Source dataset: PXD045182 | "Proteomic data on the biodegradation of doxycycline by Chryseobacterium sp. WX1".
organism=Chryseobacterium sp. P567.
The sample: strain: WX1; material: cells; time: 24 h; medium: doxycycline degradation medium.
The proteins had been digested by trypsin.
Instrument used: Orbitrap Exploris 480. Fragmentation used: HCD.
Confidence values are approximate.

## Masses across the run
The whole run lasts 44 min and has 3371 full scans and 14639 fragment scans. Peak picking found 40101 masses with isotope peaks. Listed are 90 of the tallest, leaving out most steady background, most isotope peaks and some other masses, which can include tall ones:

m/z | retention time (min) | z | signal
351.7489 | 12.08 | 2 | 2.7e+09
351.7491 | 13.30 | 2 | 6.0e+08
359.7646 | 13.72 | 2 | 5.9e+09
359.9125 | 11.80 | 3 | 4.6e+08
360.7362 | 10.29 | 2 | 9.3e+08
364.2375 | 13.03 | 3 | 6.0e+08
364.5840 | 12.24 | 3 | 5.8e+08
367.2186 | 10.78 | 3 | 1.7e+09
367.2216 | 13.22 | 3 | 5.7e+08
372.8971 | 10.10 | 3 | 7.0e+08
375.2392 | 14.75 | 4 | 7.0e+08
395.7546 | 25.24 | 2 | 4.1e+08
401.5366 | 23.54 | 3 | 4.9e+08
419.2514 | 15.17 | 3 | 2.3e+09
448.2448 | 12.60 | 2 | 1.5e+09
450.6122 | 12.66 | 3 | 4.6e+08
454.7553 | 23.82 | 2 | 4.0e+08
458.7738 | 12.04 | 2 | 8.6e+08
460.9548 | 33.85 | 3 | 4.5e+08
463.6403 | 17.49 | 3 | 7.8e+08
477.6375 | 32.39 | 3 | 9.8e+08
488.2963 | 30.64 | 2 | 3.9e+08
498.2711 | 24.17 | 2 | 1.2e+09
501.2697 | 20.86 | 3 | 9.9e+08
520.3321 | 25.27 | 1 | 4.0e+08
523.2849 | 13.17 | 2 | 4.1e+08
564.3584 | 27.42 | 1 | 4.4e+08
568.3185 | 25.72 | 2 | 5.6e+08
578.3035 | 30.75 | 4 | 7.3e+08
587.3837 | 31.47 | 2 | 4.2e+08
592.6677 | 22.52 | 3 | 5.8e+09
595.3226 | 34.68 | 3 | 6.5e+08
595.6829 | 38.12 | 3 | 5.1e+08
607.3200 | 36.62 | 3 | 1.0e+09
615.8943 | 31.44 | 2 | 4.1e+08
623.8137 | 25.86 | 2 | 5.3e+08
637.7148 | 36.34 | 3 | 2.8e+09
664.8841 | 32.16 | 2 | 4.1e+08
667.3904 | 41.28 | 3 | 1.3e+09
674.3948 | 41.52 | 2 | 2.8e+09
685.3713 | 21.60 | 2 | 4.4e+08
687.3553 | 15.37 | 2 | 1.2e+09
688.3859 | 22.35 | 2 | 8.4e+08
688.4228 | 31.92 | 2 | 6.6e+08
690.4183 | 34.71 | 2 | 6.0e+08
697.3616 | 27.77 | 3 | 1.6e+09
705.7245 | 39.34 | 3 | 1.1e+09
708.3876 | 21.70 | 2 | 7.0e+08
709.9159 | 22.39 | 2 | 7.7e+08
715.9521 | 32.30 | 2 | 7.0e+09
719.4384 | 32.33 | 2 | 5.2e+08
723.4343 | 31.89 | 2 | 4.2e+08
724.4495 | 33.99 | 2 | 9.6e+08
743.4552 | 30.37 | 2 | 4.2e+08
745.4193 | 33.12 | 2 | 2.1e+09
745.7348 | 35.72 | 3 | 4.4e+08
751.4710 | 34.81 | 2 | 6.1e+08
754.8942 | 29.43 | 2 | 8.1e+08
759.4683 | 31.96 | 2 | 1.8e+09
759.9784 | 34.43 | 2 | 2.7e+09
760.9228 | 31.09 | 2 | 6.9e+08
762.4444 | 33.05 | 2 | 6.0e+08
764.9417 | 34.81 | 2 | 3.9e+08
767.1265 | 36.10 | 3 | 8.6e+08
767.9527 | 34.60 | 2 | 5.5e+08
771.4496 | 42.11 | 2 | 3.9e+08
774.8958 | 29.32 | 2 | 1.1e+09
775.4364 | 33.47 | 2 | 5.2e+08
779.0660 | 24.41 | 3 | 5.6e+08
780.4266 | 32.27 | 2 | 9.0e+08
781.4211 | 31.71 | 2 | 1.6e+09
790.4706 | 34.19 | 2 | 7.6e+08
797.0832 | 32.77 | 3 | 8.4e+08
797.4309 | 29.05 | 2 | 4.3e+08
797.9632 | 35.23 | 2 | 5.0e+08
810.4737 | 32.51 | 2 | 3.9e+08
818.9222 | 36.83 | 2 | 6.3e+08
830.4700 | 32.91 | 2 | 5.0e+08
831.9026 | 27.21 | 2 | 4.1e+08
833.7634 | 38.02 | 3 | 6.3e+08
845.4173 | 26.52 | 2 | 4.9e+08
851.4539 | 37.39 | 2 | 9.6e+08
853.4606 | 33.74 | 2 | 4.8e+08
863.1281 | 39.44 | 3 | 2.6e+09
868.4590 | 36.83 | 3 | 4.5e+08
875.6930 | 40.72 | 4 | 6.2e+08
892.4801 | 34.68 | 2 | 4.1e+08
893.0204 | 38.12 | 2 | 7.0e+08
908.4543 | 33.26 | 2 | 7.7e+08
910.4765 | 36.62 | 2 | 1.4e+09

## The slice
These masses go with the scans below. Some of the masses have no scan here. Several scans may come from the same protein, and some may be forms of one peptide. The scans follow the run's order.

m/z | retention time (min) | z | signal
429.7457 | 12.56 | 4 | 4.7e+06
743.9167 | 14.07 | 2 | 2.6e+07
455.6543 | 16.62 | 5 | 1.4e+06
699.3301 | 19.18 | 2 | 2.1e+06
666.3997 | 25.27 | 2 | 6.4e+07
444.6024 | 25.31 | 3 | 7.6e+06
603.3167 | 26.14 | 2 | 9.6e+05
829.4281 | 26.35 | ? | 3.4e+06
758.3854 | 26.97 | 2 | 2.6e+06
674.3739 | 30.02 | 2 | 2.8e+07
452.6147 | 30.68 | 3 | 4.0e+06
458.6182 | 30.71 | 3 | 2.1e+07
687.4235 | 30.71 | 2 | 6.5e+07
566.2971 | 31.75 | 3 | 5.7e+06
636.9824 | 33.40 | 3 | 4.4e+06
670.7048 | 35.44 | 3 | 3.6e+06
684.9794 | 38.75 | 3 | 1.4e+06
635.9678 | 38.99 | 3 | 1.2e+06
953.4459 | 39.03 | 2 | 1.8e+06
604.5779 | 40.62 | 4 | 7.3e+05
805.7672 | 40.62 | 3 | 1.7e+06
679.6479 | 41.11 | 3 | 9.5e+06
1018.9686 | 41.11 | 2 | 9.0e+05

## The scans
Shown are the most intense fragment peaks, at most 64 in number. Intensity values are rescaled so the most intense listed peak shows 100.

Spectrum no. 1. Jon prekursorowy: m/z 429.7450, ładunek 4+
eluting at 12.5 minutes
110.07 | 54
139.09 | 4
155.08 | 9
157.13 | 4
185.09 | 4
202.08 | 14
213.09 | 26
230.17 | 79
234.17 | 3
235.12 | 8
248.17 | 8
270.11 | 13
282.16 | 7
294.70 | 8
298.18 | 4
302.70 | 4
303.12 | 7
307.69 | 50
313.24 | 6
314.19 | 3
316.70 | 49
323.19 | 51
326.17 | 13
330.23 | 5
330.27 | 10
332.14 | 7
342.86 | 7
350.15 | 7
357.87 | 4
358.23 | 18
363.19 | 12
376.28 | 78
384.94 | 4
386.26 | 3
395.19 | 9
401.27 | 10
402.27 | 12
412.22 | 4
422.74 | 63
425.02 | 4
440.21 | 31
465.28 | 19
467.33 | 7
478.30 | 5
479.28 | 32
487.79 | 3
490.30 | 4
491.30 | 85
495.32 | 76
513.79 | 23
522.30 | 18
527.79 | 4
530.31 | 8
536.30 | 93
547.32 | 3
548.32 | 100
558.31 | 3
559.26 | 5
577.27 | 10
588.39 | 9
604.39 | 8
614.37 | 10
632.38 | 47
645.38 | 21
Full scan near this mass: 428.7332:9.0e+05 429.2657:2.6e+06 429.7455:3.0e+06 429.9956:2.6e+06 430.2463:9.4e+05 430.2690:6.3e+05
Call: (tmt)-KHHPDLNPGDK(tmt) 0.65; else K(tmt)HHPDLNPGDK(tmt) 0.30
Localization is not certain.
Matched peaks for the first candidate: y1 at 376.28, y2 at 491.30, y3 at 548.32, y4 at 645.38, y4++ at 323.19, b2 at 495.32, b2++ at 248.17, b3 at 632.38, b3++ at 316.70, b5++ at 422.74, b5+++ at 282.16, b6++ at 479.28, b7++ at 536.30, b7+++ at 357.87, y3-H2O at 530.31, y4-H2O++ at 314.19, b2-NH3 at 478.30, b3-H2O at 614.37, b3-H2O++ at 307.69, b7-NH3++ at 527.79, a1 at 330.27, a2 at 467.33, a3 at 604.39, int PG at 155.08, int PD-CO at 185.09, int PD at 213.09, int HP at 235.12, int PGD at 270.11, int PDL at 326.17, int HPD at 350.15, int PDLN at 440.21, imm(H) at 110.07, cleaved tag at 230.17

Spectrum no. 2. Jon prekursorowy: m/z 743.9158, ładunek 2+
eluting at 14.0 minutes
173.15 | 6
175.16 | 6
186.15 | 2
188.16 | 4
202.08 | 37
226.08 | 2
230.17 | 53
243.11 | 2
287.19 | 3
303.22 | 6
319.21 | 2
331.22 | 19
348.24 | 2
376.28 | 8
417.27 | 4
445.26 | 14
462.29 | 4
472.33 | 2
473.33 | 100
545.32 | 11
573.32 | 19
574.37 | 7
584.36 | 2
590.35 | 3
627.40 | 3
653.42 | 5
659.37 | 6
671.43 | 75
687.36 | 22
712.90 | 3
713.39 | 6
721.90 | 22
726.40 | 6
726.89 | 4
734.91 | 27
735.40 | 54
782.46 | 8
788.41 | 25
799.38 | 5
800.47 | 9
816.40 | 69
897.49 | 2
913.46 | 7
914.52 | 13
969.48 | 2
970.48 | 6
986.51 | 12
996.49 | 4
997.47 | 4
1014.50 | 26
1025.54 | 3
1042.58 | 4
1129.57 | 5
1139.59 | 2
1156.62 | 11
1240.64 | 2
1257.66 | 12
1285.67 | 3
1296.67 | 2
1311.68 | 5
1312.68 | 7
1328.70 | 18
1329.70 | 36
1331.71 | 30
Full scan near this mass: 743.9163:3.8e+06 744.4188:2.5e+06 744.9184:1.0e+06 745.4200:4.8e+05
Call: (tmt)-TNQNEPTPK(tmt) 0.99
Matched peaks: y1 at 376.28, y2 at 473.33, y3 at 574.37, y4 at 671.43, y5 at 800.47, y6 at 914.52, y7 at 1042.58, y8 at 1156.62, b1 at 331.22, b2 at 445.26, b3 at 573.32, b4 at 687.36, b5 at 816.40, b6 at 913.46, b7 at 1014.50, y4-H2O at 653.42, y5-H2O at 782.46, y6-NH3 at 897.49, y7-NH3 at 1025.54, y8-NH3 at 1139.59, b5-NH3 at 799.38, b7-H2O at 996.49, b7-NH3 at 997.47, a1 at 303.22, a2 at 417.27, a3 at 545.32, a4 at 659.37, a5 at 788.41, a7 at 986.51, parent-H2O++ at 734.91, parent-NH3++ at 735.40, int NQ at 243.11, cleaved tag at 230.17

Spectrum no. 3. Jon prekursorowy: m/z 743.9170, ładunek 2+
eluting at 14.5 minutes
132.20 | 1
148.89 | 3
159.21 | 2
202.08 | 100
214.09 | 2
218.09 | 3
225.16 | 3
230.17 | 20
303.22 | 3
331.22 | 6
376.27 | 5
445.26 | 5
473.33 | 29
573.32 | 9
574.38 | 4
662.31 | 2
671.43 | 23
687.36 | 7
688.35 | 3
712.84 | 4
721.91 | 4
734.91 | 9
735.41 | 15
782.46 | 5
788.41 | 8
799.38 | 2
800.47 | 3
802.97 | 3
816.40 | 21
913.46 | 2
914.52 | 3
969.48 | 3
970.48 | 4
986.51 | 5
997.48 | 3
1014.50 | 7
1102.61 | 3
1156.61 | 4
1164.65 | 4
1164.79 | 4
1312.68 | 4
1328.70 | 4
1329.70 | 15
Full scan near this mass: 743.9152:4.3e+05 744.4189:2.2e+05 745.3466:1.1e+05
The same precursor as scan 2. Recurring here: that scan's b7, y1, y2, y3, y4, y5, y6 and y8.
Call: (tmt)-TNQNEPTPK(tmt) 0.99
Matched peaks: y1 at 376.27, y2 at 473.33, y3 at 574.38, y4 at 671.43, y5 at 800.47, y6 at 914.52, y8 at 1156.61, b1 at 331.22, b2 at 445.26, b3 at 573.32, b4 at 687.36, b5 at 816.40, b6 at 913.46, b7 at 1014.50, y5-H2O at 782.46, b5-NH3 at 799.38, b7-NH3 at 997.48, a1 at 303.22, a5 at 788.41, a7 at 986.51, parent-H2O++ at 734.91, parent-NH3++ at 735.41, cleaved tag at 230.17

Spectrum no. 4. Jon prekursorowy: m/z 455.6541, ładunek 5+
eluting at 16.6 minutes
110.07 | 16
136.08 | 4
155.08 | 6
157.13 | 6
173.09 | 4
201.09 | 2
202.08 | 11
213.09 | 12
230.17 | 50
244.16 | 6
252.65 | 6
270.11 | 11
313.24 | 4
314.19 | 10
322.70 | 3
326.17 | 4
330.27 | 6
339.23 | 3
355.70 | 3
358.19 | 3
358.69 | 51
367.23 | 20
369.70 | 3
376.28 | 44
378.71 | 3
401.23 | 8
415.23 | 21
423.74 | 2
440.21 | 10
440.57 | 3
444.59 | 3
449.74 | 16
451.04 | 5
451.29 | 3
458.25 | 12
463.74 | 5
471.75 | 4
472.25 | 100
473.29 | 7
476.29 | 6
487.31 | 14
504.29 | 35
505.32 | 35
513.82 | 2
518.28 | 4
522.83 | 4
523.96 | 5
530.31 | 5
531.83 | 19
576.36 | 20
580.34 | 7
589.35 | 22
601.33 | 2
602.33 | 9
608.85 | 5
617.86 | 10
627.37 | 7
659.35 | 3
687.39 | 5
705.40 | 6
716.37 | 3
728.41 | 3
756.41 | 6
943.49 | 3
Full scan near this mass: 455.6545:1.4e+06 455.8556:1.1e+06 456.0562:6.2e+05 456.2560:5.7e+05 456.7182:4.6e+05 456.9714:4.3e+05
Call: (tmt)-HHPDLNPGDK(tmt)EAEK(tmt) 0.99
Matched peaks: y1 at 376.28, y2 at 505.32, y3 at 576.36, y4 at 705.40, y5++ at 531.83, y6++ at 589.35, y7++ at 617.86, y8+++ at 444.59, b1 at 367.23, b2 at 504.29, b2++ at 252.65, b4 at 716.37, b4++ at 358.69, b5++ at 415.23, b6 at 943.49, b6++ at 472.25, b10+++ at 523.96, y2-H2O at 487.31, y2-H2O++ at 244.16, y4-H2O at 687.39, y5-H2O++ at 522.83, y6-H2O++ at 580.34, y7-H2O++ at 608.85, b6-NH3++ at 463.74, a1 at 339.23, a2 at 476.29, int PG at 155.08, int EA-CO at 173.09, int EA at 201.09, int PD at 213.09, int PGD at 270.11, int PDL at 326.17, int PDLN at 440.21, int DK(tmt) at 473.29, int GDK(tmt) at 530.31, int DK(tmt)E at 602.33, int PGDK(tmt) at 627.37, int GDK(tmt)E at 659.35, int PGDK(tmt)E at 756.41, imm(H) at 110.07, cleaved tag at 230.17

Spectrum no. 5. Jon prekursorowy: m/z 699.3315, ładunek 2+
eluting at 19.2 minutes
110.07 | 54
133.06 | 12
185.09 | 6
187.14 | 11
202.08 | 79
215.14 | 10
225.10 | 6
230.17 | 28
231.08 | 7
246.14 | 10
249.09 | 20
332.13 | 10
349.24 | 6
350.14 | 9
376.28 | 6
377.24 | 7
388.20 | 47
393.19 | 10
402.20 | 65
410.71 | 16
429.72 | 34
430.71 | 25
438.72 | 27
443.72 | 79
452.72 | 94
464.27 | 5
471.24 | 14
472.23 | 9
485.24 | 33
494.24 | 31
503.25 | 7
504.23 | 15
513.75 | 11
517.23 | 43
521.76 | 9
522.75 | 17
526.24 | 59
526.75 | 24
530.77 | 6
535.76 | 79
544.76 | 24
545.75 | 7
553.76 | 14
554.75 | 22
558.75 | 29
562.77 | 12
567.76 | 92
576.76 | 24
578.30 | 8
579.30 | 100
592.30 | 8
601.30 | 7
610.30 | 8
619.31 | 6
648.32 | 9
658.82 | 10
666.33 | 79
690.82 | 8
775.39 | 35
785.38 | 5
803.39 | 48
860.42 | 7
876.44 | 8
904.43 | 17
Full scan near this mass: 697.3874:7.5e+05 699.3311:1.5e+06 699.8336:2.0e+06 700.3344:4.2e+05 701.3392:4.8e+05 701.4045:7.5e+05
Call: (tmt)-FSDSHTM(ox)TLN 0.99
Matched peaks: y1 at 133.06, y2 at 246.14, b1 at 377.24, b2 at 464.27, b3 at 579.30, b4 at 666.33, b5 at 803.39, b5++ at 402.20, b6 at 904.43, b6++ at 452.72, b7++ at 526.24, b8++ at 576.76, b4-H2O at 648.32, b5-H2O at 785.38, b5-H2O++ at 393.19, b6-H2O++ at 443.72, b7-H2O++ at 517.23, b8-H2O++ at 567.76, a1 at 349.24, a5 at 775.39, a6 at 876.44, parent-NH3++ at 690.82, int TL-CO at 187.14, int TL at 215.14, int SH at 225.10, int TM(ox)-H2O at 231.08, int TM(ox) at 249.09, int TM(ox)T-H2O at 332.13, int TM(ox)T at 350.14, imm(H) at 110.07, cleaved tag at 230.17

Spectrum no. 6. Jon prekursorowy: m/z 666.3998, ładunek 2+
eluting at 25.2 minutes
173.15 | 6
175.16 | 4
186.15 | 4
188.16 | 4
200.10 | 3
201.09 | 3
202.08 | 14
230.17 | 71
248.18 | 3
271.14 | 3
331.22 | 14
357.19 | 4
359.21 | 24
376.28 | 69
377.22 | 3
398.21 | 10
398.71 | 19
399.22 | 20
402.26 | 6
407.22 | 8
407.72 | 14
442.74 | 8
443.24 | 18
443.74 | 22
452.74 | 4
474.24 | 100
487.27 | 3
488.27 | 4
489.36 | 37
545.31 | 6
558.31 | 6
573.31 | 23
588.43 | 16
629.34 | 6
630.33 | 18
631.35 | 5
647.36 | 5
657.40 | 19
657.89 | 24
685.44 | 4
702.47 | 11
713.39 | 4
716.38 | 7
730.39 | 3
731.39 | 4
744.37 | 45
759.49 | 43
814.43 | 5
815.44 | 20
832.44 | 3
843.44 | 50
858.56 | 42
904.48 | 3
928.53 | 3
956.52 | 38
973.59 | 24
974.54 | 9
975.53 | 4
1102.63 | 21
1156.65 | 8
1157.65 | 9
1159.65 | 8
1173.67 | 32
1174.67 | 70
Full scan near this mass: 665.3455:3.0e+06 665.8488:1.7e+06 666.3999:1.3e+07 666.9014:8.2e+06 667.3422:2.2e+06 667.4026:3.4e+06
Call: (tmt)-EDVGNVIK(tmt) 0.99
Matched peaks: y1 at 376.28, y2 at 489.36, y3 at 588.43, y4 at 702.47, y5 at 759.49, y6 at 858.56, y7 at 973.59, b1 at 359.21, b2 at 474.24, b3 at 573.31, b4 at 630.33, b5 at 744.37, b6 at 843.44, b7 at 956.52, y4-NH3 at 685.44, a1 at 331.22, a3 at 545.31, a5 at 716.38, a6 at 815.44, a7 at 928.53, parent-H2O++ at 657.40, parent-NH3++ at 657.89, int VGN at 271.14, cleaved tag at 230.17

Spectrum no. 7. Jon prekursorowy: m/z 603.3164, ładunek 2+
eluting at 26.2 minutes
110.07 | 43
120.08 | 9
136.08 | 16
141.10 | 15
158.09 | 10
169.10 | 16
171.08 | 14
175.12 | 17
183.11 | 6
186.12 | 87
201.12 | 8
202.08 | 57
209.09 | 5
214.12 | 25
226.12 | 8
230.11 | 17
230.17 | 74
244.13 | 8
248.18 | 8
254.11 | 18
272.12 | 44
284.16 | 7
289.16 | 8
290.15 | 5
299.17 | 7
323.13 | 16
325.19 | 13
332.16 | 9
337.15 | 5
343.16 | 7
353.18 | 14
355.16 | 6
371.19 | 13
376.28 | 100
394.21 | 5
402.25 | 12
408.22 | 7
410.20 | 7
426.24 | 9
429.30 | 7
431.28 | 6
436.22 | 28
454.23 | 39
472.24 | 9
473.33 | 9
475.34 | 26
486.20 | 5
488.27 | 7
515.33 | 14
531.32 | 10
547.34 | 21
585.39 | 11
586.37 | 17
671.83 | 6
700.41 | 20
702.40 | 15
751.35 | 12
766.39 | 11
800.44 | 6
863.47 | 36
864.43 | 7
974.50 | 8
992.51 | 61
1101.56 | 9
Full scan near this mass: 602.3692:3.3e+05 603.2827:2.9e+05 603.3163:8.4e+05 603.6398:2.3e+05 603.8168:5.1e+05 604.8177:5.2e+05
Call: NVEYNALLGGR 0.99
Matched peaks: y1 at 175.12, y3 at 289.16, y4 at 402.25, y5 at 515.33, y6 at 586.37, y7 at 700.41, y8 at 863.47, y9 at 992.51, b2 at 214.12, b3 at 343.16, y1-NH3 at 158.09, a2 at 186.12, int NAL at 299.17, imm(Y) at 136.08

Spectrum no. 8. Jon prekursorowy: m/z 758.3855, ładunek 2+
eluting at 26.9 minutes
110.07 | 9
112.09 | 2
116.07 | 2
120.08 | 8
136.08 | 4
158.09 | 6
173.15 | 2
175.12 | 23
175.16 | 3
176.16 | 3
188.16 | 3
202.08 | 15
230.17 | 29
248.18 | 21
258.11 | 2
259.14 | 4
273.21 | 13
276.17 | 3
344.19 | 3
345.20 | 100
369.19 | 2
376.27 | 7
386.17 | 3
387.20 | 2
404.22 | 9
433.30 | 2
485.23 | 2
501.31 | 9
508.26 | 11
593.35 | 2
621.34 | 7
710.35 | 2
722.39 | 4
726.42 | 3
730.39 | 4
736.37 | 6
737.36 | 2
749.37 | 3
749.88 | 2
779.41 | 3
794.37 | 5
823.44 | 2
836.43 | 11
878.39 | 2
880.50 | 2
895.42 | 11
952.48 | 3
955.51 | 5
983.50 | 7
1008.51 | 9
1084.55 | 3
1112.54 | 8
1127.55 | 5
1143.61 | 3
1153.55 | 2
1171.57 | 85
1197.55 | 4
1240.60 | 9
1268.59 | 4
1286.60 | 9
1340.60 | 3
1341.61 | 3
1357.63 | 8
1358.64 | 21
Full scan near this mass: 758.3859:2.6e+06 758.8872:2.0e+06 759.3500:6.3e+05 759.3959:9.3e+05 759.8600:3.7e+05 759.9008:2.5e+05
Call: (tmt)-N(deam)YITGGFEQTR 0.99
Matched peaks: y1 at 175.12, y2 at 276.17, y3 at 404.22, y6 at 737.36, y7 at 794.37, y8 at 895.42, y9 at 1008.51, y10 at 1171.57, b1 at 345.20, b2 at 508.26, b3 at 621.34, b4 at 722.39, b5 at 779.41, b6 at 836.43, b7 at 983.50, b8 at 1112.54, b9 at 1240.60, y1-NH3 at 158.09, y2-NH3 at 259.14, y3-NH3 at 387.20, y8-NH3 at 878.39, a3 at 593.35, a7 at 955.51, a8 at 1084.55, parent-NH3++ at 749.88, int EQ at 258.11, imm(R-NH3) at 112.09, imm(F) at 120.08, imm(Y) at 136.08, cleaved tag at 230.17

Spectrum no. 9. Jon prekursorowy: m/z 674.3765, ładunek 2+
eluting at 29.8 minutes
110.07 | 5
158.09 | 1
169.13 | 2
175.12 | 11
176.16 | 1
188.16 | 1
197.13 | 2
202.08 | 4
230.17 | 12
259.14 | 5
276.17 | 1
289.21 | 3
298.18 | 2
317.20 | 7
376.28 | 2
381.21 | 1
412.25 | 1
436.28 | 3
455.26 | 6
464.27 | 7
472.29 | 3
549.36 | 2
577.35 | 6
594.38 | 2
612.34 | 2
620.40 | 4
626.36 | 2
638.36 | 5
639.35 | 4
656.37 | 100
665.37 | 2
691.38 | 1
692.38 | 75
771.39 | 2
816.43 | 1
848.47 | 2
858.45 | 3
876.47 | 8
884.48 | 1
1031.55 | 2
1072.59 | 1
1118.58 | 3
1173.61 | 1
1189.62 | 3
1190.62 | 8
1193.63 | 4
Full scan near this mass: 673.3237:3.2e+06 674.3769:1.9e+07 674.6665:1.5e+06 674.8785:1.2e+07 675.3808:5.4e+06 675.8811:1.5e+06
Call: (tmt)-SFLDPSPVTR 0.99
Matched peaks: y1 at 175.12, y2 at 276.17, y4 at 472.29, y6 at 656.37, y7 at 771.39, y8 at 884.48, y9 at 1031.55, b1 at 317.20, b2 at 464.27, b3 at 577.35, b4 at 692.38, b6 at 876.47, b8 at 1072.59, y1-NH3 at 158.09, y2-NH3 at 259.14, y4-NH3 at 455.26, y6-H2O at 638.36, y6-NH3 at 639.35, b6-H2O at 858.45, a1 at 289.21, a2 at 436.28, a3 at 549.36, a6 at 848.47, parent-H2O++ at 665.37, int PV-CO at 169.13, int PV at 197.13, int PVT at 298.18, int PSPV at 381.21, cleaved tag at 230.17

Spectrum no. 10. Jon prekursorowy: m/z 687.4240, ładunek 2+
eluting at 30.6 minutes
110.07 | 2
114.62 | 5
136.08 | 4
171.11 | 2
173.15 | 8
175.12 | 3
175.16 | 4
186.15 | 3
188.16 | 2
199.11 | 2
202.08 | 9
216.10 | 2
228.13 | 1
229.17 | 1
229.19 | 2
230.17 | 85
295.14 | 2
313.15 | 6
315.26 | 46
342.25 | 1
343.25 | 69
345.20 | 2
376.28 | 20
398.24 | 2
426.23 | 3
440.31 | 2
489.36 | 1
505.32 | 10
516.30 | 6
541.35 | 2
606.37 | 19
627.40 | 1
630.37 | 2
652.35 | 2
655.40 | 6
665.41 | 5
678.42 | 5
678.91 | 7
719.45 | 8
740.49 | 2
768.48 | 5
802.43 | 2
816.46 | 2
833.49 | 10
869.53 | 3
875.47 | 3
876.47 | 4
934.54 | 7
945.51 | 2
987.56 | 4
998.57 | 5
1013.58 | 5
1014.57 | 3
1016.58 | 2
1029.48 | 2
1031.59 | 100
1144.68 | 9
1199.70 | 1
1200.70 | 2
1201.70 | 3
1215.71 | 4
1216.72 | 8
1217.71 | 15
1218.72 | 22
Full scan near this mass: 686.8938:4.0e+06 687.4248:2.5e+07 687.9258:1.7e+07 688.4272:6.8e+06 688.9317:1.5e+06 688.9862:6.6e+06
Call: (tmt)-LPTNLTEK(tmt) 0.99
Matched peaks: y1 at 376.28, y2 at 505.32, y3 at 606.37, y4 at 719.45, y5 at 833.49, y6 at 934.54, y7 at 1031.59, y7++ at 516.30, b1 at 343.25, b2 at 440.31, b3 at 541.35, b4 at 655.40, b5 at 768.48, b6 at 869.53, b7 at 998.57, y5-NH3 at 816.46, y7-H2O at 1013.58, y7-NH3 at 1014.57, a1 at 315.26, a4 at 627.40, a5 at 740.49, parent-H2O++ at 678.42, parent-NH3++ at 678.91, int PT-CO at 171.11, int PT at 199.11, int TN at 216.10, int NL at 228.13, int PTN-H2O at 295.14, int PTN at 313.15, int PTNL at 426.23, cleaved tag at 230.17

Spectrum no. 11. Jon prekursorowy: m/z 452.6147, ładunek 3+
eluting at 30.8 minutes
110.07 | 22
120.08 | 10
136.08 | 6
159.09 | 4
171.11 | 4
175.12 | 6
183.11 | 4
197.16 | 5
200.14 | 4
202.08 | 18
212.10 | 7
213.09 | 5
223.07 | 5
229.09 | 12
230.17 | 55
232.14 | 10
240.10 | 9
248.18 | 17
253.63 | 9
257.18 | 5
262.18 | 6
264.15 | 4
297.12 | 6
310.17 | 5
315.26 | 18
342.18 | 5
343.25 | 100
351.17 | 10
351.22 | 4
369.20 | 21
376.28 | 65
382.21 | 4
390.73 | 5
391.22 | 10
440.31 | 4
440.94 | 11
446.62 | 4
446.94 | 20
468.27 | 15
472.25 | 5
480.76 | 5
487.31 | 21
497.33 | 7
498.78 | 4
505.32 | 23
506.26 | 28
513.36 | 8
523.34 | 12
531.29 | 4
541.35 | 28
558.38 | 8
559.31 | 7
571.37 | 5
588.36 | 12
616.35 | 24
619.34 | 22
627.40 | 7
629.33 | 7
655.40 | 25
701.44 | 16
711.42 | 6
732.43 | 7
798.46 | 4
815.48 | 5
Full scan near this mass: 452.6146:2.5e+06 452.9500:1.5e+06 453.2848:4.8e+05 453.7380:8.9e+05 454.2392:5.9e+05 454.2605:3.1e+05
Against scan 10, this peptide measures about 18.01 Da lighter. Shared peaks include that scan's b1, b2, b3, b4, y1 and y2. Shifted by that mass: scan 10's y3 to 588.36, y4 to 701.44, y5 to 815.48.
Call: (tmt)-LPTNLT(-h2o)EK(tmt) 0.90
Matched peaks: y1 at 376.28, y2 at 505.32, y3 at 588.36, y4 at 701.44, y4++ at 351.22, y5 at 815.48, b1 at 343.25, b2 at 440.31, b3 at 541.35, b4 at 655.40, y2-H2O at 487.31, y5-NH3 at 798.46, y7-NH3++ at 498.78, b3-H2O at 523.34, a1 at 315.26, a3 at 513.36, a4 at 627.40, parent-H2O+++ at 446.62, parent-NH3+++ at 446.94, int T(-h2o)E at 213.09, cleaved tag at 230.17

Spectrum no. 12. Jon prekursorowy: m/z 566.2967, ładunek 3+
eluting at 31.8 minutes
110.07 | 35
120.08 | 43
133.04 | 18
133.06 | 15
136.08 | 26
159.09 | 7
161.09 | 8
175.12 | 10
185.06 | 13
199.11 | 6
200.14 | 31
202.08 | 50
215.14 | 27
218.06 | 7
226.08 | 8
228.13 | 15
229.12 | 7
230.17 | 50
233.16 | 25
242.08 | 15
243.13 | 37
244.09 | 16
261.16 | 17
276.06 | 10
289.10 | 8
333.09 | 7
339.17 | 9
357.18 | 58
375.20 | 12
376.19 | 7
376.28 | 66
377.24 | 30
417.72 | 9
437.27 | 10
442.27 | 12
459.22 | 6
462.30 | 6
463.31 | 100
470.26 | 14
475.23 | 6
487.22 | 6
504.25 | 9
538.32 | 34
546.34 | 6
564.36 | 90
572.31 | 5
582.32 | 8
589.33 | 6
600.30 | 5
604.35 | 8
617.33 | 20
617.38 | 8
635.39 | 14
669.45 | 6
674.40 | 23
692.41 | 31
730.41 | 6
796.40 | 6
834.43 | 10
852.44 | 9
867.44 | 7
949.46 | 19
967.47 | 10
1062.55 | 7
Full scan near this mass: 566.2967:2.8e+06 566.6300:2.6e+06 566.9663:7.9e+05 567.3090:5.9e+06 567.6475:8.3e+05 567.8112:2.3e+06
Call: IENIFIDC(cam)GATSK(tmt) 0.99
Matched peaks: y1 at 376.28, y2 at 463.31, y3 at 564.36, y4 at 635.39, y5 at 692.41, y6 at 852.44, y7 at 967.47, b2 at 243.13, b3 at 357.18, b4 at 470.26, b5 at 617.33, b6 at 730.41, y3-H2O at 546.34, y4-H2O at 617.38, y5-H2O at 674.40, y6-H2O at 834.43, y6-H2O++ at 417.72, y7-H2O at 949.46, y7-H2O++ at 475.23, y8-H2O at 1062.55, b3-H2O at 339.17, b5-NH3 at 600.30, a2 at 215.14, a4 at 442.27, a5 at 589.33, int NI-CO at 200.14, int C(cam)G at 218.06, int EN-H2O at 226.08, int NI at 228.13, int ID at 229.12, int IF-CO at 233.16, int EN at 244.09, int IF at 261.16, int DC(cam) at 276.06, int C(cam)GA at 289.10, int DC(cam)G at 333.09, int NIF at 375.20, int FID at 376.19, int ENIF at 504.25, imm(F) at 120.08, imm(C(cam)) at 133.04, cleaved tag at 230.17

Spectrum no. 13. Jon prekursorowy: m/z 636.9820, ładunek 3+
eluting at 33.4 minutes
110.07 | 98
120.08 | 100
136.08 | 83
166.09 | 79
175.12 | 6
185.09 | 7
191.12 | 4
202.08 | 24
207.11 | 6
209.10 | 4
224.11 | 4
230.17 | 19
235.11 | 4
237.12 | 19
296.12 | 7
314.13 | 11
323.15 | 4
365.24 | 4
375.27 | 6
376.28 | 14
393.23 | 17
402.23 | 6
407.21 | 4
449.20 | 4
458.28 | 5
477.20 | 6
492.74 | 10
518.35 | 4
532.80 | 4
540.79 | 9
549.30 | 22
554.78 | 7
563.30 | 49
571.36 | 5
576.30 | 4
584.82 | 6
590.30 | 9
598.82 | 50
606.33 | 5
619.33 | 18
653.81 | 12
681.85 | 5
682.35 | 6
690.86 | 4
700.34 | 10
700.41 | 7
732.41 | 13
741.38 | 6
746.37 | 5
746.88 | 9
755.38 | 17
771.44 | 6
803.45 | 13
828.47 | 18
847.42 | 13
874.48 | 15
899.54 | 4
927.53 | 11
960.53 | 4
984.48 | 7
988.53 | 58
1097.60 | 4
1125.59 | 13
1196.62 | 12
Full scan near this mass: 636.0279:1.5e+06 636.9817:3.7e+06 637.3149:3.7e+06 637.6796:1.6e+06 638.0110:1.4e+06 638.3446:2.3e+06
Call: (tmt)-YPEIAANHAPSEYAF 0.99
Matched peaks: y1 at 166.09, y2 at 237.12, b1 at 393.23, b3 at 619.33, b4 at 732.41, b5 at 803.45, b6 at 874.48, b7 at 988.53, b8 at 1125.59, b8++ at 563.30, b9 at 1196.62, b9++ at 598.82, b11++ at 690.86, b12++ at 755.38, b8-NH3++ at 554.78, b9-NH3++ at 590.30, b11-H2O++ at 681.85, b12-H2O++ at 746.37, a1 at 365.24, a7 at 960.53, a8 at 1097.60, int PS at 185.09, int YA-CO at 207.11, int HA at 209.10, int YA at 235.11, int PSE-H2O at 296.12, int PSE at 314.13, int ANH at 323.15, int PSEY at 477.20, imm(H) at 110.07, imm(F) at 120.08, imm(Y) at 136.08, cleaved tag at 230.17, b11-H2O++ isotope at 682.35, b12-H2O++ isotope at 746.88

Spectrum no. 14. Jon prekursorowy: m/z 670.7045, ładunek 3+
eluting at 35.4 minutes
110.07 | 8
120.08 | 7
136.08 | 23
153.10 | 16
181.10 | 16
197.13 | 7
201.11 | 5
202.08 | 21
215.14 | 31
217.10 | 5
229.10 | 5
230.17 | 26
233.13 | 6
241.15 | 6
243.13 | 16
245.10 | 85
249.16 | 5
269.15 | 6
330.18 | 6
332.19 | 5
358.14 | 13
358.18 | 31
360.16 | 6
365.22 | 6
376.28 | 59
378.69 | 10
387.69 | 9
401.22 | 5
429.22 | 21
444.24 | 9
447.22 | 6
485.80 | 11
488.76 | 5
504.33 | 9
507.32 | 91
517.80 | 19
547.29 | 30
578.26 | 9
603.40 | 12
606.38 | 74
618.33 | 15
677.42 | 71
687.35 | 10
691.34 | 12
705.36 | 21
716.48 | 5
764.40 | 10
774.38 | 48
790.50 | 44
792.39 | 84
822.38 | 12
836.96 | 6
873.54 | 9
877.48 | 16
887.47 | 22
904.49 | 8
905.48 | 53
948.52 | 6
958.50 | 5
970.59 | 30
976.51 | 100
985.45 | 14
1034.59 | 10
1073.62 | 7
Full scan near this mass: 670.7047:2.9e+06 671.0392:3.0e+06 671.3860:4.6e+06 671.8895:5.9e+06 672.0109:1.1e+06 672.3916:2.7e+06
Call: not identified

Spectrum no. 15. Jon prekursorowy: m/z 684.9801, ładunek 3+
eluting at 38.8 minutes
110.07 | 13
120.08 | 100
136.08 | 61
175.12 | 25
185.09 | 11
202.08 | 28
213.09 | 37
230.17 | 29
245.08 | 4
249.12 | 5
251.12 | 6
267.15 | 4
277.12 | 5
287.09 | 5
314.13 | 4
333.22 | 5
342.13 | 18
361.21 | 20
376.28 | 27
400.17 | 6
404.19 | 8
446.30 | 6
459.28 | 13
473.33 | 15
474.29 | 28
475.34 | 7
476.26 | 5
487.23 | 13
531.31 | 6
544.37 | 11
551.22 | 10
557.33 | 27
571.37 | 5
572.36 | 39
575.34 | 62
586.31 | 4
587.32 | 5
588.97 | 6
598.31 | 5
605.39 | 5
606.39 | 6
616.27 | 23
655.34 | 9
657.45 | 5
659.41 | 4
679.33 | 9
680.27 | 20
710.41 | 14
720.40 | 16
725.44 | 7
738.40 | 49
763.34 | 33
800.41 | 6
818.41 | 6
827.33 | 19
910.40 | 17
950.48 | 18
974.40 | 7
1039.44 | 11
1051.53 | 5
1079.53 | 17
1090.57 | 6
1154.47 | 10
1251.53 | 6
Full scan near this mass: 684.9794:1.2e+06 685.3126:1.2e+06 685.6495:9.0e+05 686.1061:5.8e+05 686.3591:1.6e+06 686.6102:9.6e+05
Call: (tmt)-MITYPDEFFEM(ox)NDR 0.99
Matched peaks: y1 at 175.12, y3 at 404.19, y4 at 551.22, y5 at 680.27, y6 at 827.33, y7 at 974.40, b1 at 361.21, b2 at 474.29, b3 at 575.34, b4 at 738.40, b6 at 950.48, b7 at 1079.53, y4-CH4SO at 487.23, y5-CH4SO at 616.27, y6-CH4SO at 763.34, y7-CH4SO at 910.40, y8-CH4SO at 1039.44, y9-CH4SO at 1154.47, y10-CH4SO at 1251.53, b3-H2O at 557.33, b4-H2O at 720.40, a1 at 333.22, a2 at 446.30, a4 at 710.41, a7 at 1051.53, int PD-CO at 185.09, int PD at 213.09, int DE at 245.08, int EF-CO at 249.12, int EF at 277.12, int PDE at 342.13, imm(F) at 120.08, imm(Y) at 136.08, cleaved tag at 230.17

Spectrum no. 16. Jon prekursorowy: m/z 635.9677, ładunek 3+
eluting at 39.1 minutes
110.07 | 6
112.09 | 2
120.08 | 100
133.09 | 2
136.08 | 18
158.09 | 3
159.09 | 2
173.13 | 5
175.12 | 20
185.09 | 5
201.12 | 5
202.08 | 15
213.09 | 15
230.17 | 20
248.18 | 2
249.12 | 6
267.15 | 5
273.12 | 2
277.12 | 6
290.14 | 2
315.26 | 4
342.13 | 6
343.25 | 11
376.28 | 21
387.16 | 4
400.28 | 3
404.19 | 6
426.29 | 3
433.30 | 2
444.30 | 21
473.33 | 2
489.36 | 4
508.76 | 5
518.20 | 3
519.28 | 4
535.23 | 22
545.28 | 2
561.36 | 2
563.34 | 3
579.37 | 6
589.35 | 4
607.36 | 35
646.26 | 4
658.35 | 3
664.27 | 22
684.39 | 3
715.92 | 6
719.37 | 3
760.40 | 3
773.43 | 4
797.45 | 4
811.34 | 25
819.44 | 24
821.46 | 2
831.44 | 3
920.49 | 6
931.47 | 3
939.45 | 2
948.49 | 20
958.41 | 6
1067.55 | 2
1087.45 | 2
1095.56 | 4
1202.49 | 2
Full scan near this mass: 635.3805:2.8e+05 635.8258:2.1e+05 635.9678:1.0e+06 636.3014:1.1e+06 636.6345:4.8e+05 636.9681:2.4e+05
Call: (tmt)-ITYPDEFFEMNDR 0.99
Matched peaks: y1 at 175.12, y2 at 290.14, y3 at 404.19, y4 at 535.23, y5 at 664.27, y6 at 811.34, y7 at 958.41, y8 at 1087.45, b1 at 343.25, b2 at 444.30, b3 at 607.36, b5 at 819.44, b6 at 948.49, b7 at 1095.56, y1-NH3 at 158.09, y2-NH3 at 273.12, y3-NH3 at 387.16, y4-NH3 at 518.20, y5-H2O at 646.26, b2-H2O at 426.29, b3-H2O at 589.35, a1 at 315.26, a3 at 579.37, a6 at 920.49, a7 at 1067.55, int PD-CO at 185.09, int PD at 213.09, int EF-CO at 249.12, int EF at 277.12, int PDE at 342.13, imm(R-NH3) at 112.09, imm(F) at 120.08, imm(Y) at 136.08, cleaved tag at 230.17

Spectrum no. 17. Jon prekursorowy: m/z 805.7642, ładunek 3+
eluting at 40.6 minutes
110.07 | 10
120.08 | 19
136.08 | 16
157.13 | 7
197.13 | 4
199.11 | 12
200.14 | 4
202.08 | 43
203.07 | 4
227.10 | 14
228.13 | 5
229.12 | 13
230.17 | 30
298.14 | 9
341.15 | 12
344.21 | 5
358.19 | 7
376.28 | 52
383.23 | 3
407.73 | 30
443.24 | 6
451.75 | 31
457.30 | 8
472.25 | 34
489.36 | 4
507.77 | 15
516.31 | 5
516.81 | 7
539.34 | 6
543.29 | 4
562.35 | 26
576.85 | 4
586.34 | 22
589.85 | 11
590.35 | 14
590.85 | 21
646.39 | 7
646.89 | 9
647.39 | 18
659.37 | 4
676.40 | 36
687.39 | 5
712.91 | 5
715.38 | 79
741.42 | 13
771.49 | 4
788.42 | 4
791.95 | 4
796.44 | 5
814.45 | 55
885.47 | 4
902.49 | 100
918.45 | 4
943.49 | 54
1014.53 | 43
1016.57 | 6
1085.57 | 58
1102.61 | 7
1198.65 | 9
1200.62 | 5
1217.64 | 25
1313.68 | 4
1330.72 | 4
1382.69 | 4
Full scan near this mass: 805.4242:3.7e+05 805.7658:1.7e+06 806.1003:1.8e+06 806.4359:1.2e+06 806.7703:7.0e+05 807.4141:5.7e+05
Call: (tmt)-NLEEVEAAIN(deam)SLPENWK(tmt) 0.99
Matched peaks: y1 at 376.28, y2 at 562.35, y3 at 676.40, y5 at 902.49, y5++ at 451.75, y7 at 1102.61, y8 at 1217.64, y9 at 1330.72, b1 at 344.21, b2 at 457.30, b3 at 586.34, b4 at 715.38, b5 at 814.45, b6 at 943.49, b7 at 1014.53, b8 at 1085.57, b9 at 1198.65, b10 at 1313.68, y3-NH3 at 659.37, y4-NH3 at 788.42, y5-NH3 at 885.47, y5-NH3++ at 443.24, y8-NH3 at 1200.62, b5-H2O at 796.44, b11-H2O at 1382.69, a4 at 687.39, int PE-CO at 199.11, int N(deam)S at 203.07, int PE at 227.10, int EV at 229.12, int PEN at 341.15, cleaved tag at 230.17

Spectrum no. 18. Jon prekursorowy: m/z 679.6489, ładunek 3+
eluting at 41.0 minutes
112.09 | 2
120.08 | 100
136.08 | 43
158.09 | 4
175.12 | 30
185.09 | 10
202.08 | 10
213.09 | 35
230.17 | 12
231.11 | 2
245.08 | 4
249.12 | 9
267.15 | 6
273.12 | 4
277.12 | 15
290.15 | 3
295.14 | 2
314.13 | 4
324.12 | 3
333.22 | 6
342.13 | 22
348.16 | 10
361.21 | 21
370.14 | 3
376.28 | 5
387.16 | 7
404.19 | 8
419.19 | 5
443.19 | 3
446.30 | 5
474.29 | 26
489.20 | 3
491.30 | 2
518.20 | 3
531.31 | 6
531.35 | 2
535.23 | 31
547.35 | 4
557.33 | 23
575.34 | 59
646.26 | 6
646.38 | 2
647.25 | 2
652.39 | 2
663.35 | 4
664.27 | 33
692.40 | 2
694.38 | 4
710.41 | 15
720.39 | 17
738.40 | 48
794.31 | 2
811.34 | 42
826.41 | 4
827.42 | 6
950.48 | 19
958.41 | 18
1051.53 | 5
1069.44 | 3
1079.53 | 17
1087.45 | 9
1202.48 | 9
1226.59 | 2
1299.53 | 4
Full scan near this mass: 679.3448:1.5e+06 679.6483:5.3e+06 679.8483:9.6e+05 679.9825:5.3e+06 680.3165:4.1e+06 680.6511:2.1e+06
Against scan 15, this peptide measures about 15.99 Da lighter. Shared peaks include that scan's b1, b2, b3, b4, b6, b7, y1 and y3. Shifted by that mass: scan 15's y4 to 535.23, y5 to 664.27, y6 to 811.34, y7 to 958.41.
Call: (tmt)-MITYPDEFFEMNDR 0.99
Matched peaks: y1 at 175.12, y2 at 290.15, y3 at 404.19, y4 at 535.23, y5 at 664.27, y6 at 811.34, y7 at 958.41, y8 at 1087.45, y9 at 1202.48, y10 at 1299.53, b1 at 361.21, b2 at 474.29, b3 at 575.34, b4 at 738.40, b6 at 950.48, b7 at 1079.53, b8 at 1226.59, y1-NH3 at 158.09, y2-NH3 at 273.12, y3-NH3 at 387.16, y4-NH3 at 518.20, y5-H2O at 646.26, y5-NH3 at 647.25, y6-NH3 at 794.31, y8-H2O at 1069.44, b3-H2O at 557.33, b4-H2O at 720.39, a1 at 333.22, a2 at 446.30, a3 at 547.35, a4 at 710.41, a7 at 1051.53, int PD-CO at 185.09, int PD at 213.09, int DE at 245.08, int EF-CO at 249.12, int FF-CO at 267.15, int EF at 277.12, int FF at 295.14, int PDE-H2O at 324.12, int PDE at 342.13, int PDEF at 489.20, imm(R-NH3) at 112.09, imm(F) at 120.08, imm(Y) at 136.08, cleaved tag at 230.17

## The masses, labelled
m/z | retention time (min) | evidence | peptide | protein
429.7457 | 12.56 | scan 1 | (tmt)-KHHPDLNPGDK(tmt) (site uncertain) | J domain-containing protein (A0A411DJ72)
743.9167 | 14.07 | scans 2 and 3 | (tmt)-TNQNEPTPK(tmt) | M42 family peptidase (A0A411DT69)
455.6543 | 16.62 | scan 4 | (tmt)-HHPDLNPGDK(tmt)EAEK(tmt) | J domain-containing protein (A0A411DJ72)
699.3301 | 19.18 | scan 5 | (tmt)-FSDSHTM(ox)TLN | Carboxypeptidase regulatory-like domain-containing protein (A0A411DRC8)
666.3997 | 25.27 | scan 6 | (tmt)-EDVGNVIK(tmt) | M42 family peptidase (A0A411DT69)
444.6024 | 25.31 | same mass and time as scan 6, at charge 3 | (tmt)-EDVGNVIK(tmt) | M42 family peptidase (A0A411DT69)
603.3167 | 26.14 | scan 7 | NVEYNALLGGR | Carboxypeptidase regulatory-like domain-containing protein (A0A411DRC8)
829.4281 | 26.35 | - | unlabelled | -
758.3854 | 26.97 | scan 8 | (tmt)-N(deam)YITGGFEQTR | Carboxypeptidase regulatory-like domain-containing protein (A0A411DRC8)
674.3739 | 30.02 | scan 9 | (tmt)-SFLDPSPVTR | Carboxypeptidase regulatory-like domain-containing protein (A0A411DRC8)
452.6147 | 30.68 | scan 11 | (tmt)-LPTNLT(-h2o)EK(tmt) | J domain-containing protein (A0A411DJ72)
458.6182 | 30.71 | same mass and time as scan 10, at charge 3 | (tmt)-LPTNLTEK(tmt) | J domain-containing protein (A0A411DJ72)
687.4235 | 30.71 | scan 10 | (tmt)-LPTNLTEK(tmt) | J domain-containing protein (A0A411DJ72)
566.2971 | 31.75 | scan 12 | IENIFIDC(cam)GATSK(tmt) | M42 family peptidase (A0A411DT69)
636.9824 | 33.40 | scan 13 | (tmt)-YPEIAANHAPSEYAF | Carboxypeptidase regulatory-like domain-containing protein (A0A411DRC8)
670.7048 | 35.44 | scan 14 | unlabelled | -
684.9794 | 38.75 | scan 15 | (tmt)-MITYPDEFFEM(ox)NDR | M42 family peptidase (A0A411DT69)
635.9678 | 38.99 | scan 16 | (tmt)-ITYPDEFFEMNDR | M42 family peptidase (A0A411DT69)
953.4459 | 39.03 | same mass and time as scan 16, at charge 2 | (tmt)-ITYPDEFFEMNDR | M42 family peptidase (A0A411DT69)
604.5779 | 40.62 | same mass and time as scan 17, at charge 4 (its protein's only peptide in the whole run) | (tmt)-NLEEVEAAIN(deam)SLPENWK(tmt) | SDR family NAD(P)-dependent oxidoreductase (A0A411DS69) (rests on one peptide)
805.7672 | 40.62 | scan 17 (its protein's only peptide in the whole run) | (tmt)-NLEEVEAAIN(deam)SLPENWK(tmt) | SDR family NAD(P)-dependent oxidoreductase (A0A411DS69) (rests on one peptide)
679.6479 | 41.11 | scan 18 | (tmt)-MITYPDEFFEMNDR | M42 family peptidase (A0A411DT69)
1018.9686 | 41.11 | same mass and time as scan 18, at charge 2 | (tmt)-MITYPDEFFEMNDR | M42 family peptidase (A0A411DT69)

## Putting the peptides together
- Scans 1, 4, 10 and 11: 3 peptides of J domain-containing protein (EU348_04165, A0A411DJ72, Chryseobacterium indologenes). These scans cover residues 31-45 and 286-293 of its 304 residues.
- Scans 2, 3, 6, 12, 15, 16 and 18: 5 peptides of M42 family peptidase (EU348_21195, A0A411DT69, Chryseobacterium indologenes). These scans cover residues 124-145, 158-171 and 332-339 of its 357 residues.
- Scans 5, 7, 8, 9 and 13: 5 peptides of Carboxypeptidase regulatory-like domain-containing protein (EU348_17620, A0A411DRC8, Chryseobacterium indologenes). These scans cover residues 196-210, 292-301, 443-453, 834-843 and 910-920 of its 958 residues.